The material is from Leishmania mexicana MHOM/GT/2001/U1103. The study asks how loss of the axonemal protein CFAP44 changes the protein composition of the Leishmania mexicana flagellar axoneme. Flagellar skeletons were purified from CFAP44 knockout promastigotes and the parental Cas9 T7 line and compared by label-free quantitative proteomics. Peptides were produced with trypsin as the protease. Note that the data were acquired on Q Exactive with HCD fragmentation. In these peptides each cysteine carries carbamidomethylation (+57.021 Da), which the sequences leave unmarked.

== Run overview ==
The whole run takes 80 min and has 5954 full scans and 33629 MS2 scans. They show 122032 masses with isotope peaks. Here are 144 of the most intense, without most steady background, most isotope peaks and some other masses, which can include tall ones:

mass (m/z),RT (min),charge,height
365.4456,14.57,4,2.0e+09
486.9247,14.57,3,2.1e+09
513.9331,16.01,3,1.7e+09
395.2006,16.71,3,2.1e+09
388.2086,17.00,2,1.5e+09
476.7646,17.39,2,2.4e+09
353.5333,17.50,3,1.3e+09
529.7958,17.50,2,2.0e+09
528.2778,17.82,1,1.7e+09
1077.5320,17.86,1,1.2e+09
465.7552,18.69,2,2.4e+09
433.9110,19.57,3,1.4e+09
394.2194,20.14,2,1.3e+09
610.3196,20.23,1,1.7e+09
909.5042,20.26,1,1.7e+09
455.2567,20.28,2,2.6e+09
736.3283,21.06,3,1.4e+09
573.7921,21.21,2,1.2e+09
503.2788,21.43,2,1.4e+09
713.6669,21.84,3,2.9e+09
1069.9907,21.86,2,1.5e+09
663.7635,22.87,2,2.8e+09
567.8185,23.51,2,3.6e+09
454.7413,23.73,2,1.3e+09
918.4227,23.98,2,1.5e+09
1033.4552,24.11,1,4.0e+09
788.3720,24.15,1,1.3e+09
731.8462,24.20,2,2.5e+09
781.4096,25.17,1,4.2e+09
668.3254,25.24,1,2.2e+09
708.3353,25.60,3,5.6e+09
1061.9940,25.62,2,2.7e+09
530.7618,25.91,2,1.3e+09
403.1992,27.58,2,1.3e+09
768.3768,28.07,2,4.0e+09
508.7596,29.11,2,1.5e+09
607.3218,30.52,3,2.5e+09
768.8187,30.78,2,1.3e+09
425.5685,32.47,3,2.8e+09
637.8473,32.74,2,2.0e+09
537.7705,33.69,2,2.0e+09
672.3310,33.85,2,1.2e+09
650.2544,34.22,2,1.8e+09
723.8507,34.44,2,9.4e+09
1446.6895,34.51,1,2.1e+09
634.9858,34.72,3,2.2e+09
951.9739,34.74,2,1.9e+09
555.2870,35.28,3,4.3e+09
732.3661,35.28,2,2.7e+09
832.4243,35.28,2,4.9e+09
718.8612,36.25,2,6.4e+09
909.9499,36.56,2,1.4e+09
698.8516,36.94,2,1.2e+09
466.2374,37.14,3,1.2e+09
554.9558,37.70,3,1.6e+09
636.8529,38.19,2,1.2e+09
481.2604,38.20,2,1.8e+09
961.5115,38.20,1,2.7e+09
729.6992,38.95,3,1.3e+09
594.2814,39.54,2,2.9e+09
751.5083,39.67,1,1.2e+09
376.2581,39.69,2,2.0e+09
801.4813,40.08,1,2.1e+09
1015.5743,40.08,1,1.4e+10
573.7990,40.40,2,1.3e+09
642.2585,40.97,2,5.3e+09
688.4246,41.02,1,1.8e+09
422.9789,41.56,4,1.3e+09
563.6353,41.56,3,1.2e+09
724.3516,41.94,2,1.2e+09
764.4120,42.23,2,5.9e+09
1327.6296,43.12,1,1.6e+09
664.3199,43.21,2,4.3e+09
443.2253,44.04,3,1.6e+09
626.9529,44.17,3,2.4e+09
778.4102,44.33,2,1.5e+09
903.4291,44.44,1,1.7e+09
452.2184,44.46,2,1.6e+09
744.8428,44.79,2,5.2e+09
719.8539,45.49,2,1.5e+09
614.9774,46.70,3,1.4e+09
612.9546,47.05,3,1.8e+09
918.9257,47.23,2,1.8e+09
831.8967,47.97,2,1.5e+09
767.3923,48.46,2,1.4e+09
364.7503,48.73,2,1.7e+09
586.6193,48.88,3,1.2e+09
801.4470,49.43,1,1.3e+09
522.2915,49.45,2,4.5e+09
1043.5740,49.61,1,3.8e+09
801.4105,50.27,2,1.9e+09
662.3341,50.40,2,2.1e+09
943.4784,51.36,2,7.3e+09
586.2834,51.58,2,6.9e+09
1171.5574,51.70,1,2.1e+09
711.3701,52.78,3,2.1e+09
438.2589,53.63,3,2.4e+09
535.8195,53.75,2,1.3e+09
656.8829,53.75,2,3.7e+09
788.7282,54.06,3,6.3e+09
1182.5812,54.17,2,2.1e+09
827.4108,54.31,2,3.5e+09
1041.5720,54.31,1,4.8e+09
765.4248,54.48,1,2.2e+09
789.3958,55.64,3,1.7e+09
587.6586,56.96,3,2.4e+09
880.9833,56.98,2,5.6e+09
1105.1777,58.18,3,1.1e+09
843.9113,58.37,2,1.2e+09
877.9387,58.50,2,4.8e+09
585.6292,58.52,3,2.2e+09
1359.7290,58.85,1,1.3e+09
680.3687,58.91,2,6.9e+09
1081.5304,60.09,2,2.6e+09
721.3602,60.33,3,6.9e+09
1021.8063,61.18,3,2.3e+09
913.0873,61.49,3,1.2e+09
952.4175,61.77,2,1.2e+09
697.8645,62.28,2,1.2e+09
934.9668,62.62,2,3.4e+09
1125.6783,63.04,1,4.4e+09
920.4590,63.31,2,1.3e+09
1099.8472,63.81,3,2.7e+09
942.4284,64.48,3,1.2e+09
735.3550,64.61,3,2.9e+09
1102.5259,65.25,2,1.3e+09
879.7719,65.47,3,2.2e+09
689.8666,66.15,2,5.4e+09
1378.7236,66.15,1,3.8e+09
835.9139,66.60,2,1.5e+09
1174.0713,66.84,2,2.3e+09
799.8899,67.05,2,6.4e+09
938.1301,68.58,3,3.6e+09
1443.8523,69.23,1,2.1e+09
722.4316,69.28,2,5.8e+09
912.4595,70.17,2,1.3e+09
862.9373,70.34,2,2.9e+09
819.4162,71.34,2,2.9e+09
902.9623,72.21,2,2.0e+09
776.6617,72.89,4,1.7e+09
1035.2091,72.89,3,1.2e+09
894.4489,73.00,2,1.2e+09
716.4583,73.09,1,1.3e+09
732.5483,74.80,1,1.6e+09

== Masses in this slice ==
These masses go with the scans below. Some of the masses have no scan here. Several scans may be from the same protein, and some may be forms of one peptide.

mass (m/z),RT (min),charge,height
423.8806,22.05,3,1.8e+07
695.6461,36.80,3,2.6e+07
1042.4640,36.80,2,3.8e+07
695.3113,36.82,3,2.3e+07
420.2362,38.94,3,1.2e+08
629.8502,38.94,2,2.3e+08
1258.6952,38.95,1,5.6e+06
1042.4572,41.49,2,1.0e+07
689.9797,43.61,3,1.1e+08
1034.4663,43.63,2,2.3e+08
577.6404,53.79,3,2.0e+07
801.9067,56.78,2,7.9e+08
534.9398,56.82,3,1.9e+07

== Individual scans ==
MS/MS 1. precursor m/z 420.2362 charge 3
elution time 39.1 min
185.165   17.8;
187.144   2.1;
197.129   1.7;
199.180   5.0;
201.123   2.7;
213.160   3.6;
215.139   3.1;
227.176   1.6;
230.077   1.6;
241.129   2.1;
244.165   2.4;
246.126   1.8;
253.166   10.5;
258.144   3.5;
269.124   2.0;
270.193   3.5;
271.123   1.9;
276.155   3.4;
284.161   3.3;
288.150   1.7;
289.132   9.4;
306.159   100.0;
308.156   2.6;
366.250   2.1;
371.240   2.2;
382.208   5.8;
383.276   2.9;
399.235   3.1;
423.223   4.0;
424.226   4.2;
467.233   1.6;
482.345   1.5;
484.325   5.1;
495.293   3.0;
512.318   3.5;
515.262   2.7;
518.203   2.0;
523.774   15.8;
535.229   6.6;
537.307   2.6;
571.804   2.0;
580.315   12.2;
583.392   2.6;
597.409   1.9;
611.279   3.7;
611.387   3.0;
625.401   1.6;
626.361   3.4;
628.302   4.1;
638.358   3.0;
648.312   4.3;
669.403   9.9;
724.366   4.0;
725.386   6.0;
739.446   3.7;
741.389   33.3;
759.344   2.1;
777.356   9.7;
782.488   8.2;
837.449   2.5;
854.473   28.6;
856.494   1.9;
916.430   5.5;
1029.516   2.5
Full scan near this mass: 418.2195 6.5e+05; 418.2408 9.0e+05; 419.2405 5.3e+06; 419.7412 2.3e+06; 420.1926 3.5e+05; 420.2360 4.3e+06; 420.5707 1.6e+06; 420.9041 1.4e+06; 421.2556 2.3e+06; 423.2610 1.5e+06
Best hit: VLLREINDMR (prob. 0.99)
Protein: Flagellar attachment zone protein 1 conserved domain-containing protein (LMXM_26_1960, E9AYH6)
Interpreted peaks:
| m/z | ion |
|---|---|
| 306.16 | y2 |
| 535.23 | y4 |
| 648.31 | y5 |
| 777.36 | y6 |
| 467.23 | y7^2+ |
| 523.77 | y8^2+ |
| 580.32 | y9^2+ |
| 213.16 | b2 |
| 482.35 | b4 |
| 611.39 | b5 |
| 288.15 | y2-H2O |
| 289.13 | y2-NH3 |
| 518.20 | y4-NH3 |
| 759.34 | y6-H2O |
| 916.43 | y7-NH3 |
| 1029.52 | y8-NH3 |
| 515.26 | y8-NH3^2+ |
| 571.80 | y9-NH3^2+ |
| 185.17 | a2 |
| 583.39 | a5 |
| 199.18 | int. LL-CO |
| 227.18 | int. LL |
| 230.08 | int. ND |
| 270.19 | int. LR |
| 383.28 | int. LLR |
| 399.24 | int. LRE |
| 512.32 | int. LLRE |

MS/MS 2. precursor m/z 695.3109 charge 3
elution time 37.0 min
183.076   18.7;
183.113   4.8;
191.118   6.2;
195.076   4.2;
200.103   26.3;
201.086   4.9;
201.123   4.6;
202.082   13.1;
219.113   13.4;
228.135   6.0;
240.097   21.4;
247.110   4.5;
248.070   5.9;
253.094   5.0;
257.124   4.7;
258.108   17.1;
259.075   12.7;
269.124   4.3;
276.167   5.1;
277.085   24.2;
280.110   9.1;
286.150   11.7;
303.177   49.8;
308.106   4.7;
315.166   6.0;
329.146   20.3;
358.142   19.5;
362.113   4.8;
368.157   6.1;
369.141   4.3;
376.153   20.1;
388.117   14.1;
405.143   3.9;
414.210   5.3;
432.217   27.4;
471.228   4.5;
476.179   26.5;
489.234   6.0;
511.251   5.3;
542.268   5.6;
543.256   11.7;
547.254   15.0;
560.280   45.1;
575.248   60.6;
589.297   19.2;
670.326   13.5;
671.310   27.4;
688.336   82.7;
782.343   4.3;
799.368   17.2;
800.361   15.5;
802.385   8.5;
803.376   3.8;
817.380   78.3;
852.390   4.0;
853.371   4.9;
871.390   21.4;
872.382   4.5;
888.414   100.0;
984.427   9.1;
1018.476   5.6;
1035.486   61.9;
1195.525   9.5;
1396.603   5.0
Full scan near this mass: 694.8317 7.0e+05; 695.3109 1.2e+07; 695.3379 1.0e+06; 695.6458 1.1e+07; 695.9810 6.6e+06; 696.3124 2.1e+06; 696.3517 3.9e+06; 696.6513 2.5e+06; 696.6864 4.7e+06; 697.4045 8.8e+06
Best hit: AQEM[+15.9949]VINSCFAEQQEQR (prob. 0.99)
Protein: Flagellar attachment zone protein 1 conserved domain-containing protein (LMXM_26_1960, E9AYH6)
Interpreted peaks:
| m/z | ion |
|---|---|
| 303.18 | y2 |
| 432.22 | y3 |
| 560.28 | y4 |
| 817.38 | y6 |
| 888.41 | y7 |
| 1035.49 | y8 |
| 1195.53 | y9 |
| 200.10 | b2 |
| 329.15 | b3 |
| 476.18 | b4 |
| 575.25 | b5 |
| 688.34 | b6 |
| 802.39 | b7 |
| 1396.60 | b12 |
| 286.15 | y2-NH3 |
| 414.21 | y3-H2O |
| 542.27 | y4-H2O |
| 543.26 | y4-NH3 |
| 799.37 | y6-H2O |
| 800.36 | y6-NH3 |
| 1018.48 | y8-NH3 |
| 183.08 | b2-NH3 |
| 511.25 | b5-CH4SO |
| 670.33 | b6-H2O |
| 671.31 | b6-NH3 |
| 871.39 | b8-H2O |
| 872.38 | b8-NH3 |
| 547.25 | a5 |
| 191.12 | int. FA-CO |
| 201.09 | int. AE |
| 202.08 | int. NS |
| 219.11 | int. FA |
| 228.14 | int. IN |
| 240.10 | int. QE-H2O |
| 247.11 | int. M[+15.9949]V |
| 248.07 | int. SC |
| 257.12 | int. QQ |
| 258.11 | int. QE |
| 259.08 | int. EM[+15.9949]-H2O |
| 277.09 | int. EM[+15.9949] |
| 280.11 | int. CF-CO |
| 308.11 | int. CF |
| 315.17 | int. INS |
| 358.14 | int. EM[+15.9949]V-H2O |
| 362.11 | int. NSC |
| 376.15 | int. EM[+15.9949]V |
| 405.14 | int. QEM[+15.9949] |
| 489.23 | int. EM[+15.9949]VI |

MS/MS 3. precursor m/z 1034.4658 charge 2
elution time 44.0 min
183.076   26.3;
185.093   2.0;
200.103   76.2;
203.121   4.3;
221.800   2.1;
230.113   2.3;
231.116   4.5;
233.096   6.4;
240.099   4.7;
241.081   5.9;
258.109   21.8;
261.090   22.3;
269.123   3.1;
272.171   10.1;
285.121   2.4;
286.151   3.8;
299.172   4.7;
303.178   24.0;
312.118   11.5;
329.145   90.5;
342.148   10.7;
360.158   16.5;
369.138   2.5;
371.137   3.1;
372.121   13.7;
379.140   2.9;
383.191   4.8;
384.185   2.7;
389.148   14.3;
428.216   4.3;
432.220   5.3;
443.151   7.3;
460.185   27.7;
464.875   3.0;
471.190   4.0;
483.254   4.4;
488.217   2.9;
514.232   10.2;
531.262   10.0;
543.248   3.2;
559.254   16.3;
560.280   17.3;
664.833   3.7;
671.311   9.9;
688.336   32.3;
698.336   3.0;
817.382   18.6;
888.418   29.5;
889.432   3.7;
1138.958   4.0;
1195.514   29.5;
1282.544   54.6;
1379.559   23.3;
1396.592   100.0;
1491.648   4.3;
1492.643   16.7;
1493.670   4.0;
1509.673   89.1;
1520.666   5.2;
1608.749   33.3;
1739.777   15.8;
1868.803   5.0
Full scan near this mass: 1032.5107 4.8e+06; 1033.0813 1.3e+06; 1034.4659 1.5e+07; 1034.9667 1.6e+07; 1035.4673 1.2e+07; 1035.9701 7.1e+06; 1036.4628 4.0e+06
Compared with scan 2, the neutral mass is about 15.99 Da lighter. Shared peaks include scan 2's b2, b3, y2, y3, y4, y6, y7 and y9. Shifted by that mass: that scan's b4 to 460.19, b5 to 559.25.
Best hit: AQEMVINSCFAEQQEQR (prob. 0.99)
Protein: Flagellar attachment zone protein 1 conserved domain-containing protein (LMXM_26_1960, E9AYH6)
Interpreted peaks:
| m/z | ion |
|---|---|
| 303.18 | y2 |
| 432.22 | y3 |
| 560.28 | y4 |
| 688.34 | y5 |
| 817.38 | y6 |
| 888.42 | y7 |
| 1195.51 | y9 |
| 1282.54 | y10 |
| 1396.59 | y11 |
| 1509.67 | y12 |
| 1608.75 | y13 |
| 1739.78 | y14 |
| 200.10 | b2 |
| 329.15 | b3 |
| 460.19 | b4 |
| 559.25 | b5 |
| 286.15 | y2-NH3 |
| 543.25 | y4-NH3 |
| 671.31 | y5-NH3 |
| 1379.56 | y11-NH3 |
| 1492.64 | y12-NH3 |
| 183.08 | b2-NH3 |
| 312.12 | b3-NH3 |
| 531.26 | a5 |
| 203.12 | int. MV-CO |
| 230.11 | int. QE-CO |
| 231.12 | int. MV |
| 233.10 | int. EM-CO |
| 240.10 | int. QE-H2O |
| 258.11 | int. QE |
| 261.09 | int. EM |
| 342.15 | int. EMV-H2O |
| 360.16 | int. EMV |
| 371.14 | int. QEM-H2O |
| 379.14 | int. CFA |
| 389.15 | int. QEM |
| 488.22 | int. QEMV |

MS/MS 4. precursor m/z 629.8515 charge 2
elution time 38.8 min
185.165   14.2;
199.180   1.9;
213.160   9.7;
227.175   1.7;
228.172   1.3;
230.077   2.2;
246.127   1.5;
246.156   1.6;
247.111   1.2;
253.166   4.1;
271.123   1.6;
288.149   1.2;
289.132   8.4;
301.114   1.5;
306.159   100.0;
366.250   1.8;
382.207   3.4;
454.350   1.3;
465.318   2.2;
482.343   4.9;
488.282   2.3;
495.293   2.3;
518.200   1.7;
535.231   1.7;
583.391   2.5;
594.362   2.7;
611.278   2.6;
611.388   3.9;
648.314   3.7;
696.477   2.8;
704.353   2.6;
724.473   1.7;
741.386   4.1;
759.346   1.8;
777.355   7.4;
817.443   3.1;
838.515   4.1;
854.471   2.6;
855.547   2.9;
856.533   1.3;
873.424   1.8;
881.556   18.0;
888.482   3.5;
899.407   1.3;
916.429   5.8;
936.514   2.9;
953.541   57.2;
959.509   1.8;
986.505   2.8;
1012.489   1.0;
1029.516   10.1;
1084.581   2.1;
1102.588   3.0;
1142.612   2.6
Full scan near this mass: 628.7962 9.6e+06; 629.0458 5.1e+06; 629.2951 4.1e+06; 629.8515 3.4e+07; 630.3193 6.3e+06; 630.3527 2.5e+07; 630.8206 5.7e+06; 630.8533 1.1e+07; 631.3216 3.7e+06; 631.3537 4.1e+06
Same neutral mass as scan 1, in a different charge state and at about the same time. The peaks in common include scan 1's b2, b4, b5, y2, y4, y5 and y6.
Best hit: VLLREINDMR (prob. 0.99)
Protein: Flagellar attachment zone protein 1 conserved domain-containing protein (LMXM_26_1960, E9AYH6)
Interpreted peaks:
| m/z | ion |
|---|---|
| 306.16 | y2 |
| 535.23 | y4 |
| 648.31 | y5 |
| 777.36 | y6 |
| 213.16 | b2 |
| 482.34 | b4 |
| 611.39 | b5 |
| 724.47 | b6 |
| 838.52 | b7 |
| 953.54 | b8 |
| 1084.58 | b9 |
| 288.15 | y2-H2O |
| 289.13 | y2-NH3 |
| 518.20 | y4-NH3 |
| 759.35 | y6-H2O |
| 916.43 | y7-NH3 |
| 1029.52 | y8-NH3 |
| 465.32 | b4-NH3 |
| 594.36 | b5-NH3 |
| 936.51 | b8-NH3 |
| 185.17 | a2 |
| 454.35 | a4 |
| 583.39 | a5 |
| 696.48 | a6 |
| 199.18 | int. LL-CO |
| 227.18 | int. LL |
| 230.08 | int. ND |
Likely also present: ADNAALTDLEAR, charge 2, m/z 630.32; its peaks: y2 246.16, b3 301.11, y4 488.28, y6 704.35, y7 817.44, y8 888.48, y9 959.51

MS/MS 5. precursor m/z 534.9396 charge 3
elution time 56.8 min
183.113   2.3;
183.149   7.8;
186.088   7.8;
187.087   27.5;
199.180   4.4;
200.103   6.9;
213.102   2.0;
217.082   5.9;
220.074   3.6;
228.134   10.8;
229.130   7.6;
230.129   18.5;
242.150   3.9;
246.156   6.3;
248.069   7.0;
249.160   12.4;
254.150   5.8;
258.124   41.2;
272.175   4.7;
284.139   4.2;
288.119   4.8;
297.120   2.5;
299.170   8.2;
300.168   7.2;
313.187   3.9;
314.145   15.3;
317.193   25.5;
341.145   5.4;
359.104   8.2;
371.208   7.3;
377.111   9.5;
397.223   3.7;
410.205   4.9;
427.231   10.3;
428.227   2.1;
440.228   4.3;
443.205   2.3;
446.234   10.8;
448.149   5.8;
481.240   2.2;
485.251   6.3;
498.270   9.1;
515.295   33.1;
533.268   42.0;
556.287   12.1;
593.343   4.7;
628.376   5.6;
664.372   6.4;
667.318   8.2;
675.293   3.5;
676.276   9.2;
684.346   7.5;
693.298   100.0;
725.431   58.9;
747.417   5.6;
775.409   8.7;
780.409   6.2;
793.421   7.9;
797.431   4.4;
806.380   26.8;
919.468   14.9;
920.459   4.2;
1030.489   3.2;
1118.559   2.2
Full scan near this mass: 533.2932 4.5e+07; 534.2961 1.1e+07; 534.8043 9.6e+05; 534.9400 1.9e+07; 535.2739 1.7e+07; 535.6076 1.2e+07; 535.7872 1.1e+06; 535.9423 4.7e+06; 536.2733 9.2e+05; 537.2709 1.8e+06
Best hit: AWINAQLICSEAAR (prob. 0.99)
Protein: Flagellar attachment zone protein 1 conserved domain-containing protein (LMXM_26_1960, E9AYH6)
Interpreted peaks:
| m/z | ion |
|---|---|
| 246.16 | y2 |
| 317.19 | y3 |
| 446.23 | y4 |
| 533.27 | y5 |
| 693.30 | y6 |
| 806.38 | y7 |
| 919.47 | y8 |
| 1118.56 | y10 |
| 258.12 | b2 |
| 371.21 | b3 |
| 485.25 | b4 |
| 556.29 | b5 |
| 684.35 | b6 |
| 797.43 | b7 |
| 229.13 | y2-NH3 |
| 300.17 | y3-NH3 |
| 428.23 | y4-H2O |
| 675.29 | y6-H2O |
| 676.28 | y6-NH3 |
| 1030.49 | y9-NH3 |
| 667.32 | b6-NH3 |
| 780.41 | b7-NH3 |
| 230.13 | a2 |
| 186.09 | int. NA |
| 200.10 | int. AQ |
| 217.08 | int. SE |
| 220.07 | int. CS-CO |
| 228.13 | int. IN |
| 242.15 | int. QL |
| 248.07 | int. CS |
| 288.12 | int. SEA |
| 299.17 | int. INA |
| 313.19 | int. AQL |
| 314.15 | int. NAQ |
| 359.10 | int. CSE-H2O |
| 377.11 | int. CSE |
| 427.23 | int. INAQ |
| 448.15 | int. CSEA |

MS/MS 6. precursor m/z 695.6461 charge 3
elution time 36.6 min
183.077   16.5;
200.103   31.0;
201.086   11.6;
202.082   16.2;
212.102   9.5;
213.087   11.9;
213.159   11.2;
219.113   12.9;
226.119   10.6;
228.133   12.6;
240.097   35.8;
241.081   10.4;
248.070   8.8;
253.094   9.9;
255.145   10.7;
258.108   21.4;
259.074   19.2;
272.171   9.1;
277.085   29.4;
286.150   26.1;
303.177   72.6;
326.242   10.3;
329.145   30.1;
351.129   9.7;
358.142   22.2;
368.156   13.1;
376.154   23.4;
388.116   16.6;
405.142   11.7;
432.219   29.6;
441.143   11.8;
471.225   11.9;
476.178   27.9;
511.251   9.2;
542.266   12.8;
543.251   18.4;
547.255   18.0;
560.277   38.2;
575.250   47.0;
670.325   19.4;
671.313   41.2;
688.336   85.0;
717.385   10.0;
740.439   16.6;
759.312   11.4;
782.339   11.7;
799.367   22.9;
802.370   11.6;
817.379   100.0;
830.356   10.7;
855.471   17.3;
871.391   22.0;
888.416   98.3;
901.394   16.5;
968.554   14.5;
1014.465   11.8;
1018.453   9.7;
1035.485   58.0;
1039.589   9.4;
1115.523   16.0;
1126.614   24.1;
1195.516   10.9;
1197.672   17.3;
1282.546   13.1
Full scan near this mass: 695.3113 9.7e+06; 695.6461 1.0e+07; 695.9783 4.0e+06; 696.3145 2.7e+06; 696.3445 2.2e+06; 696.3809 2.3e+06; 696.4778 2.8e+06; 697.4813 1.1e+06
Best hit: AQEM[+15.9949]VINSCFAEQQEQR with an M+1 precursor (prob. 0.99)
Protein: Flagellar attachment zone protein 1 conserved domain-containing protein (LMXM_26_1960, E9AYH6)
Interpreted peaks:
| m/z | ion |
|---|---|
| 303.18 | y2 |
| 432.22 | y3 |
| 560.28 | y4 |
| 817.38 | y6 |
| 888.42 | y7 |
| 1035.49 | y8 |
| 1195.52 | y9 |
| 1282.55 | y10 |
| 200.10 | b2 |
| 329.15 | b3 |
| 476.18 | b4 |
| 575.25 | b5 |
| 688.34 | b6 |
| 802.37 | b7 |
| 286.15 | y2-NH3 |
| 542.27 | y4-H2O |
| 543.25 | y4-NH3 |
| 799.37 | y6-H2O |
| 1018.45 | y8-NH3 |
| 183.08 | b2-NH3 |
| 511.25 | b5-CH4SO |
| 670.33 | b6-H2O |
| 871.39 | b8-H2O |
| 547.26 | a5 |
| 201.09 | int. AE |
| 202.08 | int. NS |
| 213.16 | int. VI |
| 219.11 | int. FA |
| 228.13 | int. IN |
| 240.10 | int. QE-H2O |
| 248.07 | int. SC |
| 258.11 | int. QE |
| 259.07 | int. EM[+15.9949]-H2O |
| 277.09 | int. EM[+15.9949] |
| 358.14 | int. EM[+15.9949]V-H2O |
| 376.15 | int. EM[+15.9949]V |
| 405.14 | int. QEM[+15.9949] |

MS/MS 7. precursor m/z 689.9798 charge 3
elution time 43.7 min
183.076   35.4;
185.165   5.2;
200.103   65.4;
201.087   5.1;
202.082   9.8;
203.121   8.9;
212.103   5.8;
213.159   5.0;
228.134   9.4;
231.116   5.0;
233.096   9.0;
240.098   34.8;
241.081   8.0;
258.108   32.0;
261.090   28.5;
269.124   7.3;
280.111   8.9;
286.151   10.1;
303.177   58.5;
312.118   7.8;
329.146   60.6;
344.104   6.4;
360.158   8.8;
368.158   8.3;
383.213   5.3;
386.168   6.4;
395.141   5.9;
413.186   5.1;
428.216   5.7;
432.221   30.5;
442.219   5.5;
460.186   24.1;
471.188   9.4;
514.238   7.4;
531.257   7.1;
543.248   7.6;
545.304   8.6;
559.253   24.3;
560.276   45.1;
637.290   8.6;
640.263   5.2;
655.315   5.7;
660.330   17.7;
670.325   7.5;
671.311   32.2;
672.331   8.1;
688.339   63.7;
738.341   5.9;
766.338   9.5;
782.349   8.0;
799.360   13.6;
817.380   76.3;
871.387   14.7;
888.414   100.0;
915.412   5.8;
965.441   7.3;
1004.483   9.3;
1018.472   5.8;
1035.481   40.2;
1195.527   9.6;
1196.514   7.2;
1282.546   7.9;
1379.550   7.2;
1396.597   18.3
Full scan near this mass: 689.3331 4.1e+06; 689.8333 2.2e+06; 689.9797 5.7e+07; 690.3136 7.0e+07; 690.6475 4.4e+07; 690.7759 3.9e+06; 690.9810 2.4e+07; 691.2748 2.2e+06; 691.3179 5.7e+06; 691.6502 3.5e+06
Same neutral mass as scan 3, at another charge and at about the same time. Shared peaks include that scan's y3, y4, y5, y6, y7, y9, y10 and y11.
Best hit: AQEMVINSCFAEQQEQR (prob. 0.99)
Protein: Flagellar attachment zone protein 1 conserved domain-containing protein (LMXM_26_1960, E9AYH6)
Interpreted peaks:
| m/z | ion |
|---|---|
| 303.18 | y2 |
| 432.22 | y3 |
| 560.28 | y4 |
| 688.34 | y5 |
| 817.38 | y6 |
| 888.41 | y7 |
| 1035.48 | y8 |
| 1195.53 | y9 |
| 1282.55 | y10 |
| 1396.60 | y11 |
| 200.10 | b2 |
| 329.15 | b3 |
| 460.19 | b4 |
| 559.25 | b5 |
| 672.33 | b6 |
| 286.15 | y2-NH3 |
| 543.25 | y4-NH3 |
| 670.33 | y5-H2O |
| 671.31 | y5-NH3 |
| 799.36 | y6-H2O |
| 871.39 | y7-NH3 |
| 1018.47 | y8-NH3 |
| 1379.55 | y11-NH3 |
| 183.08 | b2-NH3 |
| 312.12 | b3-NH3 |
| 655.32 | b6-NH3 |
| 531.26 | a5 |
| 185.17 | int. VI-CO |
| 201.09 | int. AE |
| 202.08 | int. NS |
| 203.12 | int. MV-CO |
| 213.16 | int. VI |
| 228.13 | int. IN |
| 231.12 | int. MV |
| 233.10 | int. EM-CO |
| 240.10 | int. QE-H2O |
| 258.11 | int. QE |
| 261.09 | int. EM |
| 360.16 | int. EMV |
| 368.16 | int. EQQ-H2O |
| 386.17 | int. EQQ |
| 395.14 | int. SCF |

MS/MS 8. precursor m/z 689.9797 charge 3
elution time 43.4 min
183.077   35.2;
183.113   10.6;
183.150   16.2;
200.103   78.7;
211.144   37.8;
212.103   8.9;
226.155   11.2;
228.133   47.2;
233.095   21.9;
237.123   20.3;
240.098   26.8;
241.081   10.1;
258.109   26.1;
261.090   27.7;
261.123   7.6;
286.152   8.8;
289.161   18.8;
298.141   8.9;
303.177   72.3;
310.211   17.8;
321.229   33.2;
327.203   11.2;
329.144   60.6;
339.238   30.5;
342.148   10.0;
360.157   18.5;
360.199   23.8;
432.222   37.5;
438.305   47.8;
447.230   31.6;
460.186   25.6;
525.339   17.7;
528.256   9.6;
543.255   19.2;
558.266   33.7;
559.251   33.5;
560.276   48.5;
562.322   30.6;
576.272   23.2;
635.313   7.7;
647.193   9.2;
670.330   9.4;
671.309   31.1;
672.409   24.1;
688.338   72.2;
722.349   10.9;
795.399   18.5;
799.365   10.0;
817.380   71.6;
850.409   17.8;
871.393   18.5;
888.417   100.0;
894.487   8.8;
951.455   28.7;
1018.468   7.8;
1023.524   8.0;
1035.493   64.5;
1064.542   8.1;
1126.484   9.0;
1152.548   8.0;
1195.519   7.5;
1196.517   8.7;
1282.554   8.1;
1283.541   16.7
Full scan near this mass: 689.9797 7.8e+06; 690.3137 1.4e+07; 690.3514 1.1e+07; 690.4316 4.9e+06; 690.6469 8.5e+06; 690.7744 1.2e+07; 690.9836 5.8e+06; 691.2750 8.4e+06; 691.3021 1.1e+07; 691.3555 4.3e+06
The same neutral mass as scan 3, in a different charge state. Recurring here: scan 3's y2, y3, y4, y5, y6, y7, y9 and y10.
Best hit: AQEMVINSCFAEQQEQR (prob. 0.99)
Protein: Flagellar attachment zone protein 1 conserved domain-containing protein (LMXM_26_1960, E9AYH6)
Interpreted peaks:
| m/z | ion |
|---|---|
| 303.18 | y2 |
| 432.22 | y3 |
| 560.28 | y4 |
| 688.34 | y5 |
| 817.38 | y6 |
| 888.42 | y7 |
| 1035.49 | y8 |
| 1195.52 | y9 |
| 1282.55 | y10 |
| 200.10 | b2 |
| 329.14 | b3 |
| 460.19 | b4 |
| 559.25 | b5 |
| 286.15 | y2-NH3 |
| 543.26 | y4-NH3 |
| 670.33 | y5-H2O |
| 671.31 | y5-NH3 |
| 799.37 | y6-H2O |
| 871.39 | y7-NH3 |
| 1018.47 | y8-NH3 |
| 183.08 | b2-NH3 |
| 228.13 | int. IN |
| 233.10 | int. EM-CO |
| 240.10 | int. QE-H2O |
| 258.11 | int. QE |
| 261.09 | int. EM |
| 327.20 | int. VIN |
| 342.15 | int. EMV-H2O |
| 360.16 | int. EMV |
| 1196.52 | y9 isotope |

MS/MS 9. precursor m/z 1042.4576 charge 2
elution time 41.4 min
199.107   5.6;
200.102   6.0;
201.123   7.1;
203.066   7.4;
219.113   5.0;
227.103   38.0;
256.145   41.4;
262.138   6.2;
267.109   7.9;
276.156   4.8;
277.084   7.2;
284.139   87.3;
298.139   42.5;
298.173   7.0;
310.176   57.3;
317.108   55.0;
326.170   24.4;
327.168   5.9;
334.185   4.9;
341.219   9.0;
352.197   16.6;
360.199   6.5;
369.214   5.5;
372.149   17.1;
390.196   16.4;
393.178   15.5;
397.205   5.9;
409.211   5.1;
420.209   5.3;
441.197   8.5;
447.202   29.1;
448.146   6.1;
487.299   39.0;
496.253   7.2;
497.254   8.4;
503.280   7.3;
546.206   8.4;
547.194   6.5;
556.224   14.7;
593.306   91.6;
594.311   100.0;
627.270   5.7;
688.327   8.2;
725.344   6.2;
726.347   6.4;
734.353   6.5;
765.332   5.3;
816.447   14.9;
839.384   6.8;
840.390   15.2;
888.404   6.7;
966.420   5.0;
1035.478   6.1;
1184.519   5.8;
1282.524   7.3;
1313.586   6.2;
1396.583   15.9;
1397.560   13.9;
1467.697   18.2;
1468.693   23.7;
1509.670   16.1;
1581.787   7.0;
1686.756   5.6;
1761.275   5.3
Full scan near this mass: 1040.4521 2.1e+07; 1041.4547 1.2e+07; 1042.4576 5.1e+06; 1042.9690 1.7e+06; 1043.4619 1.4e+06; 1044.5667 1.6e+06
Same neutral mass as scan 2, in a different charge state, but 4 min later. Recurring here: scan 2's b2, b6, b12, y7 and y8.
Best hit: AQEM[+15.9949]VINSCFAEQQEQR (prob. 0.90)
Protein: Flagellar attachment zone protein 1 conserved domain-containing protein (LMXM_26_1960, E9AYH6)
Interpreted peaks:
| m/z | ion |
|---|---|
| 888.40 | y7 |
| 1035.48 | y8 |
| 1282.52 | y10 |
| 1509.67 | y12 |
| 200.10 | b2 |
| 688.33 | b6 |
| 1396.58 | b12 |

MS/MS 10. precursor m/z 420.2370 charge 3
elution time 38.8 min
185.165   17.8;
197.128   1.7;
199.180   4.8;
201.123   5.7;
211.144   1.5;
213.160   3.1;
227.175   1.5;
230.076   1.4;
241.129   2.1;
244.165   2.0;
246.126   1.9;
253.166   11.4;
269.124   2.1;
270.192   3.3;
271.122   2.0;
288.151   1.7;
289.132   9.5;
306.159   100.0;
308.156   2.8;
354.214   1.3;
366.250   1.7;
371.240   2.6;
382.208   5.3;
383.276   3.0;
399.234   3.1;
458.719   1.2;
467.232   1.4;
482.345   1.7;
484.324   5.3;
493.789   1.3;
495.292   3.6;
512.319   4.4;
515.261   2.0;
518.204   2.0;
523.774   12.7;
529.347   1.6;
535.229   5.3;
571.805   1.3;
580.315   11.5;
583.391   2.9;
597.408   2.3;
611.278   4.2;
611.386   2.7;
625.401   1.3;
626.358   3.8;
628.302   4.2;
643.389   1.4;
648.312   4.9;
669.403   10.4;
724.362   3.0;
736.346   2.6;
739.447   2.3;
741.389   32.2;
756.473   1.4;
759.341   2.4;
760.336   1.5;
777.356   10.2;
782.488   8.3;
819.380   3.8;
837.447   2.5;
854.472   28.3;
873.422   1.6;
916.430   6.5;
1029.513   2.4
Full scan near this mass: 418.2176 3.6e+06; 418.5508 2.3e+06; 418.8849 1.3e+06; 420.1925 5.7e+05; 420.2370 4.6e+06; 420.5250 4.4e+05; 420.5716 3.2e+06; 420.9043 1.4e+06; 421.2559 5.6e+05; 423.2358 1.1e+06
Same neutral mass as scan 4, in a different charge state and at about the same time. The peaks in common include scan 4's b2, b4, b5, y2, y4, y5 and y6.
Best hit: VLLREINDMR (prob. 0.99)
Protein: Flagellar attachment zone protein 1 conserved domain-containing protein (LMXM_26_1960, E9AYH6)
Interpreted peaks:
| m/z | ion |
|---|---|
| 306.16 | y2 |
| 535.23 | y4 |
| 648.31 | y5 |
| 777.36 | y6 |
| 467.23 | y7^2+ |
| 523.77 | y8^2+ |
| 580.32 | y9^2+ |
| 213.16 | b2 |
| 482.35 | b4 |
| 611.39 | b5 |
| 288.15 | y2-H2O |
| 289.13 | y2-NH3 |
| 518.20 | y4-NH3 |
| 759.34 | y6-H2O |
| 760.34 | y6-NH3 |
| 916.43 | y7-NH3 |
| 458.72 | y7-NH3^2+ |
| 1029.51 | y8-NH3 |
| 515.26 | y8-NH3^2+ |
| 571.81 | y9-NH3^2+ |
| 185.17 | a2 |
| 583.39 | a5 |
| 199.18 | int. LL-CO |
| 227.18 | int. LL |
| 230.08 | int. ND |
| 270.19 | int. LR |
| 383.28 | int. LLR |
| 399.23 | int. LRE |
| 512.32 | int. LLRE |

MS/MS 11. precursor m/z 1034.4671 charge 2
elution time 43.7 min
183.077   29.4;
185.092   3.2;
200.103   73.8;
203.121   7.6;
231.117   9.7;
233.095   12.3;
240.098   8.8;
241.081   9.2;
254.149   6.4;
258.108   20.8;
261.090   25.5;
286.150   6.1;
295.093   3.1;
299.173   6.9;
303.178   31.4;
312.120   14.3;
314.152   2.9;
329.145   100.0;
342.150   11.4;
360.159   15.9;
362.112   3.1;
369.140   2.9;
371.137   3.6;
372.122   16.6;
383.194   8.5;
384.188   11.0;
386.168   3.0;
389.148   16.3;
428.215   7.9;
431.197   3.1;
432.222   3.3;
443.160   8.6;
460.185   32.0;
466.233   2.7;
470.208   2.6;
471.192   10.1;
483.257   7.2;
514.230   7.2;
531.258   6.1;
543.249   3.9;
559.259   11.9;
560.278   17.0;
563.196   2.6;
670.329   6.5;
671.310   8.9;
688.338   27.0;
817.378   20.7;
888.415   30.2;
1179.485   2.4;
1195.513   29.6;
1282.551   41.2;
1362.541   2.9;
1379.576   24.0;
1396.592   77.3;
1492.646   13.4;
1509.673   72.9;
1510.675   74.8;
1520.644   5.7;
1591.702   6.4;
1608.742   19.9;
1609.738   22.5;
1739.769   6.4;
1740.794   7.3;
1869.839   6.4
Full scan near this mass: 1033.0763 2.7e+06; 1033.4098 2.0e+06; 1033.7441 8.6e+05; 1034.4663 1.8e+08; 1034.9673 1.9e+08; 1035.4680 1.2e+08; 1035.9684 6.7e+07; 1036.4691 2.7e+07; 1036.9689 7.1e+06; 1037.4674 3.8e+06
The same neutral mass as scan 7, at another charge and at about the same time. Recurring here: scan 7's y3, y4, y5, y6, y7, y9, y10 and y11.
Best hit: AQEMVINSCFAEQQEQR (prob. 0.99)
Protein: Flagellar attachment zone protein 1 conserved domain-containing protein (LMXM_26_1960, E9AYH6)
Interpreted peaks:
| m/z | ion |
|---|---|
| 303.18 | y2 |
| 432.22 | y3 |
| 560.28 | y4 |
| 688.34 | y5 |
| 817.38 | y6 |
| 888.42 | y7 |
| 1195.51 | y9 |
| 1282.55 | y10 |
| 1396.59 | y11 |
| 1509.67 | y12 |
| 1608.74 | y13 |
| 1739.77 | y14 |
| 200.10 | b2 |
| 329.15 | b3 |
| 460.19 | b4 |
| 559.26 | b5 |
| 286.15 | y2-NH3 |
| 543.25 | y4-NH3 |
| 670.33 | y5-H2O |
| 671.31 | y5-NH3 |
| 1379.58 | y11-NH3 |
| 1492.65 | y12-NH3 |
| 1591.70 | y13-NH3 |
| 183.08 | b2-NH3 |
| 312.12 | b3-NH3 |
| 443.16 | b4-NH3 |
| 531.26 | a5 |
| 203.12 | int. MV-CO |
| 231.12 | int. MV |
| 233.10 | int. EM-CO |
| 240.10 | int. QE-H2O |
| 258.11 | int. QE |
| 261.09 | int. EM |
| 342.15 | int. EMV-H2O |
| 360.16 | int. EMV |
| 362.11 | int. NSC |
| 371.14 | int. QEM-H2O |
| 386.17 | int. EQQ |
| 389.15 | int. QEM |
| 1510.68 | y12 isotope |
| 1609.74 | y13 isotope |

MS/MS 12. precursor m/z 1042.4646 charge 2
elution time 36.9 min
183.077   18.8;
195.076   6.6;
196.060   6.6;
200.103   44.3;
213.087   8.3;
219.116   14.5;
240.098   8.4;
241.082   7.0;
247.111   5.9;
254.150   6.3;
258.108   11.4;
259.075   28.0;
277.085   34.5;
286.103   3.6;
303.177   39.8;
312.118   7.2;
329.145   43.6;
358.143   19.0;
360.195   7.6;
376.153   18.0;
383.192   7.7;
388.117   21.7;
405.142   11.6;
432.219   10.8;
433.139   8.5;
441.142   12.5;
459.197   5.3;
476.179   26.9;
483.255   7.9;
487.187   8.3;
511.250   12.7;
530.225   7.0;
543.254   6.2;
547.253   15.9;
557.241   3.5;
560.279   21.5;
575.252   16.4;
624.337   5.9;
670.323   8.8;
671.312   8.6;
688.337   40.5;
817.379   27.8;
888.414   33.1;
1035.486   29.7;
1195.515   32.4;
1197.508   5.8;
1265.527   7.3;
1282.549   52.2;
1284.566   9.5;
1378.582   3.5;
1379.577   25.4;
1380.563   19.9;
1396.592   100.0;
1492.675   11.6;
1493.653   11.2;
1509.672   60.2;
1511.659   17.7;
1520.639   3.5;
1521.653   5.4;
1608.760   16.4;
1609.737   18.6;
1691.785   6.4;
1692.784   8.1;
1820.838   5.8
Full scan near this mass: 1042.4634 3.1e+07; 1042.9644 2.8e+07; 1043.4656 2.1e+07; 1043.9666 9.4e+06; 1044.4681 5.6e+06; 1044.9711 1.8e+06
Same neutral mass as scan 2, in a different charge state and at about the same time. Shared peaks include that scan's b12, y2, y3, y4, y6, y7, y8 and y9.
Best hit: AQEM[+15.9949]VINSCFAEQQEQR (prob. 0.99)
Protein: Flagellar attachment zone protein 1 conserved domain-containing protein (LMXM_26_1960, E9AYH6)
Interpreted peaks:
| m/z | ion |
|---|---|
| 303.18 | y2 |
| 432.22 | y3 |
| 560.28 | y4 |
| 817.38 | y6 |
| 888.41 | y7 |
| 1035.49 | y8 |
| 1195.52 | y9 |
| 1282.55 | y10 |
| 1509.67 | y12 |
| 200.10 | b2 |
| 329.15 | b3 |
| 476.18 | b4 |
| 575.25 | b5 |
| 688.34 | b6 |
| 1396.59 | b12 |
| 543.25 | y4-NH3 |
| 1265.53 | y10-NH3 |
| 1691.79 | y14-CH4SO |
| 183.08 | b2-NH3 |
| 312.12 | b3-NH3 |
| 511.25 | b5-CH4SO |
| 557.24 | b5-H2O |
| 624.34 | b6-CH4SO |
| 670.32 | b6-H2O |
| 671.31 | b6-NH3 |
| 1378.58 | b12-H2O |
| 547.25 | a5 |
| 219.12 | int. M[+15.9949]V-CO |
| 240.10 | int. QE-H2O |
| 247.11 | int. M[+15.9949]V |
| 258.11 | int. QE |
| 259.08 | int. EM[+15.9949]-H2O |
| 277.09 | int. EM[+15.9949] |
| 358.14 | int. EM[+15.9949]V-H2O |
| 360.20 | int. M[+15.9949]VI |
| 376.15 | int. EM[+15.9949]V |
| 405.14 | int. QEM[+15.9949] |
| 1692.78 | y14-CH4SO isotope |

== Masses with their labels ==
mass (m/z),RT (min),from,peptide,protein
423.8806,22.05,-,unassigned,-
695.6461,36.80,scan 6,AQEM[+15.9949]VINSCFAEQQEQR with an M+1 precursor,Flagellar attachment zone protein 1 conserved domain-containing protein (E9AYH6)
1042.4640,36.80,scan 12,AQEM[+15.9949]VINSCFAEQQEQR,Flagellar attachment zone protein 1 conserved domain-containing protein (E9AYH6)
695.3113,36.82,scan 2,AQEM[+15.9949]VINSCFAEQQEQR,Flagellar attachment zone protein 1 conserved domain-containing protein (E9AYH6)
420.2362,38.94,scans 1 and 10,VLLREINDMR,Flagellar attachment zone protein 1 conserved domain-containing protein (E9AYH6)
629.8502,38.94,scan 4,VLLREINDMR,Flagellar attachment zone protein 1 conserved domain-containing protein (E9AYH6)
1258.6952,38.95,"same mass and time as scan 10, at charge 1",VLLREINDMR,Flagellar attachment zone protein 1 conserved domain-containing protein (E9AYH6)
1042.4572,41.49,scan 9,AQEM[+15.9949]VINSCFAEQQEQR,Flagellar attachment zone protein 1 conserved domain-containing protein (E9AYH6)
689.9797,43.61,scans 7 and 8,AQEMVINSCFAEQQEQR,Flagellar attachment zone protein 1 conserved domain-containing protein (E9AYH6)
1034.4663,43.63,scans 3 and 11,AQEMVINSCFAEQQEQR,Flagellar attachment zone protein 1 conserved domain-containing protein (E9AYH6)
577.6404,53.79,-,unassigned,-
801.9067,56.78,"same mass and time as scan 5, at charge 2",AWINAQLICSEAAR,Flagellar attachment zone protein 1 conserved domain-containing protein (E9AYH6)
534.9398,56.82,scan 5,AWINAQLICSEAAR,Flagellar attachment zone protein 1 conserved domain-containing protein (E9AYH6)

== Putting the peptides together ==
- Scans 1, 2, 3, 4, 5, 6, 7, 8, 9, 10, 11 and 12: 3 peptides of Flagellar attachment zone protein 1 conserved domain-containing protein (LMXM_26_1960, E9AYH6). These scans cover residues 285-325 of its 801 residues.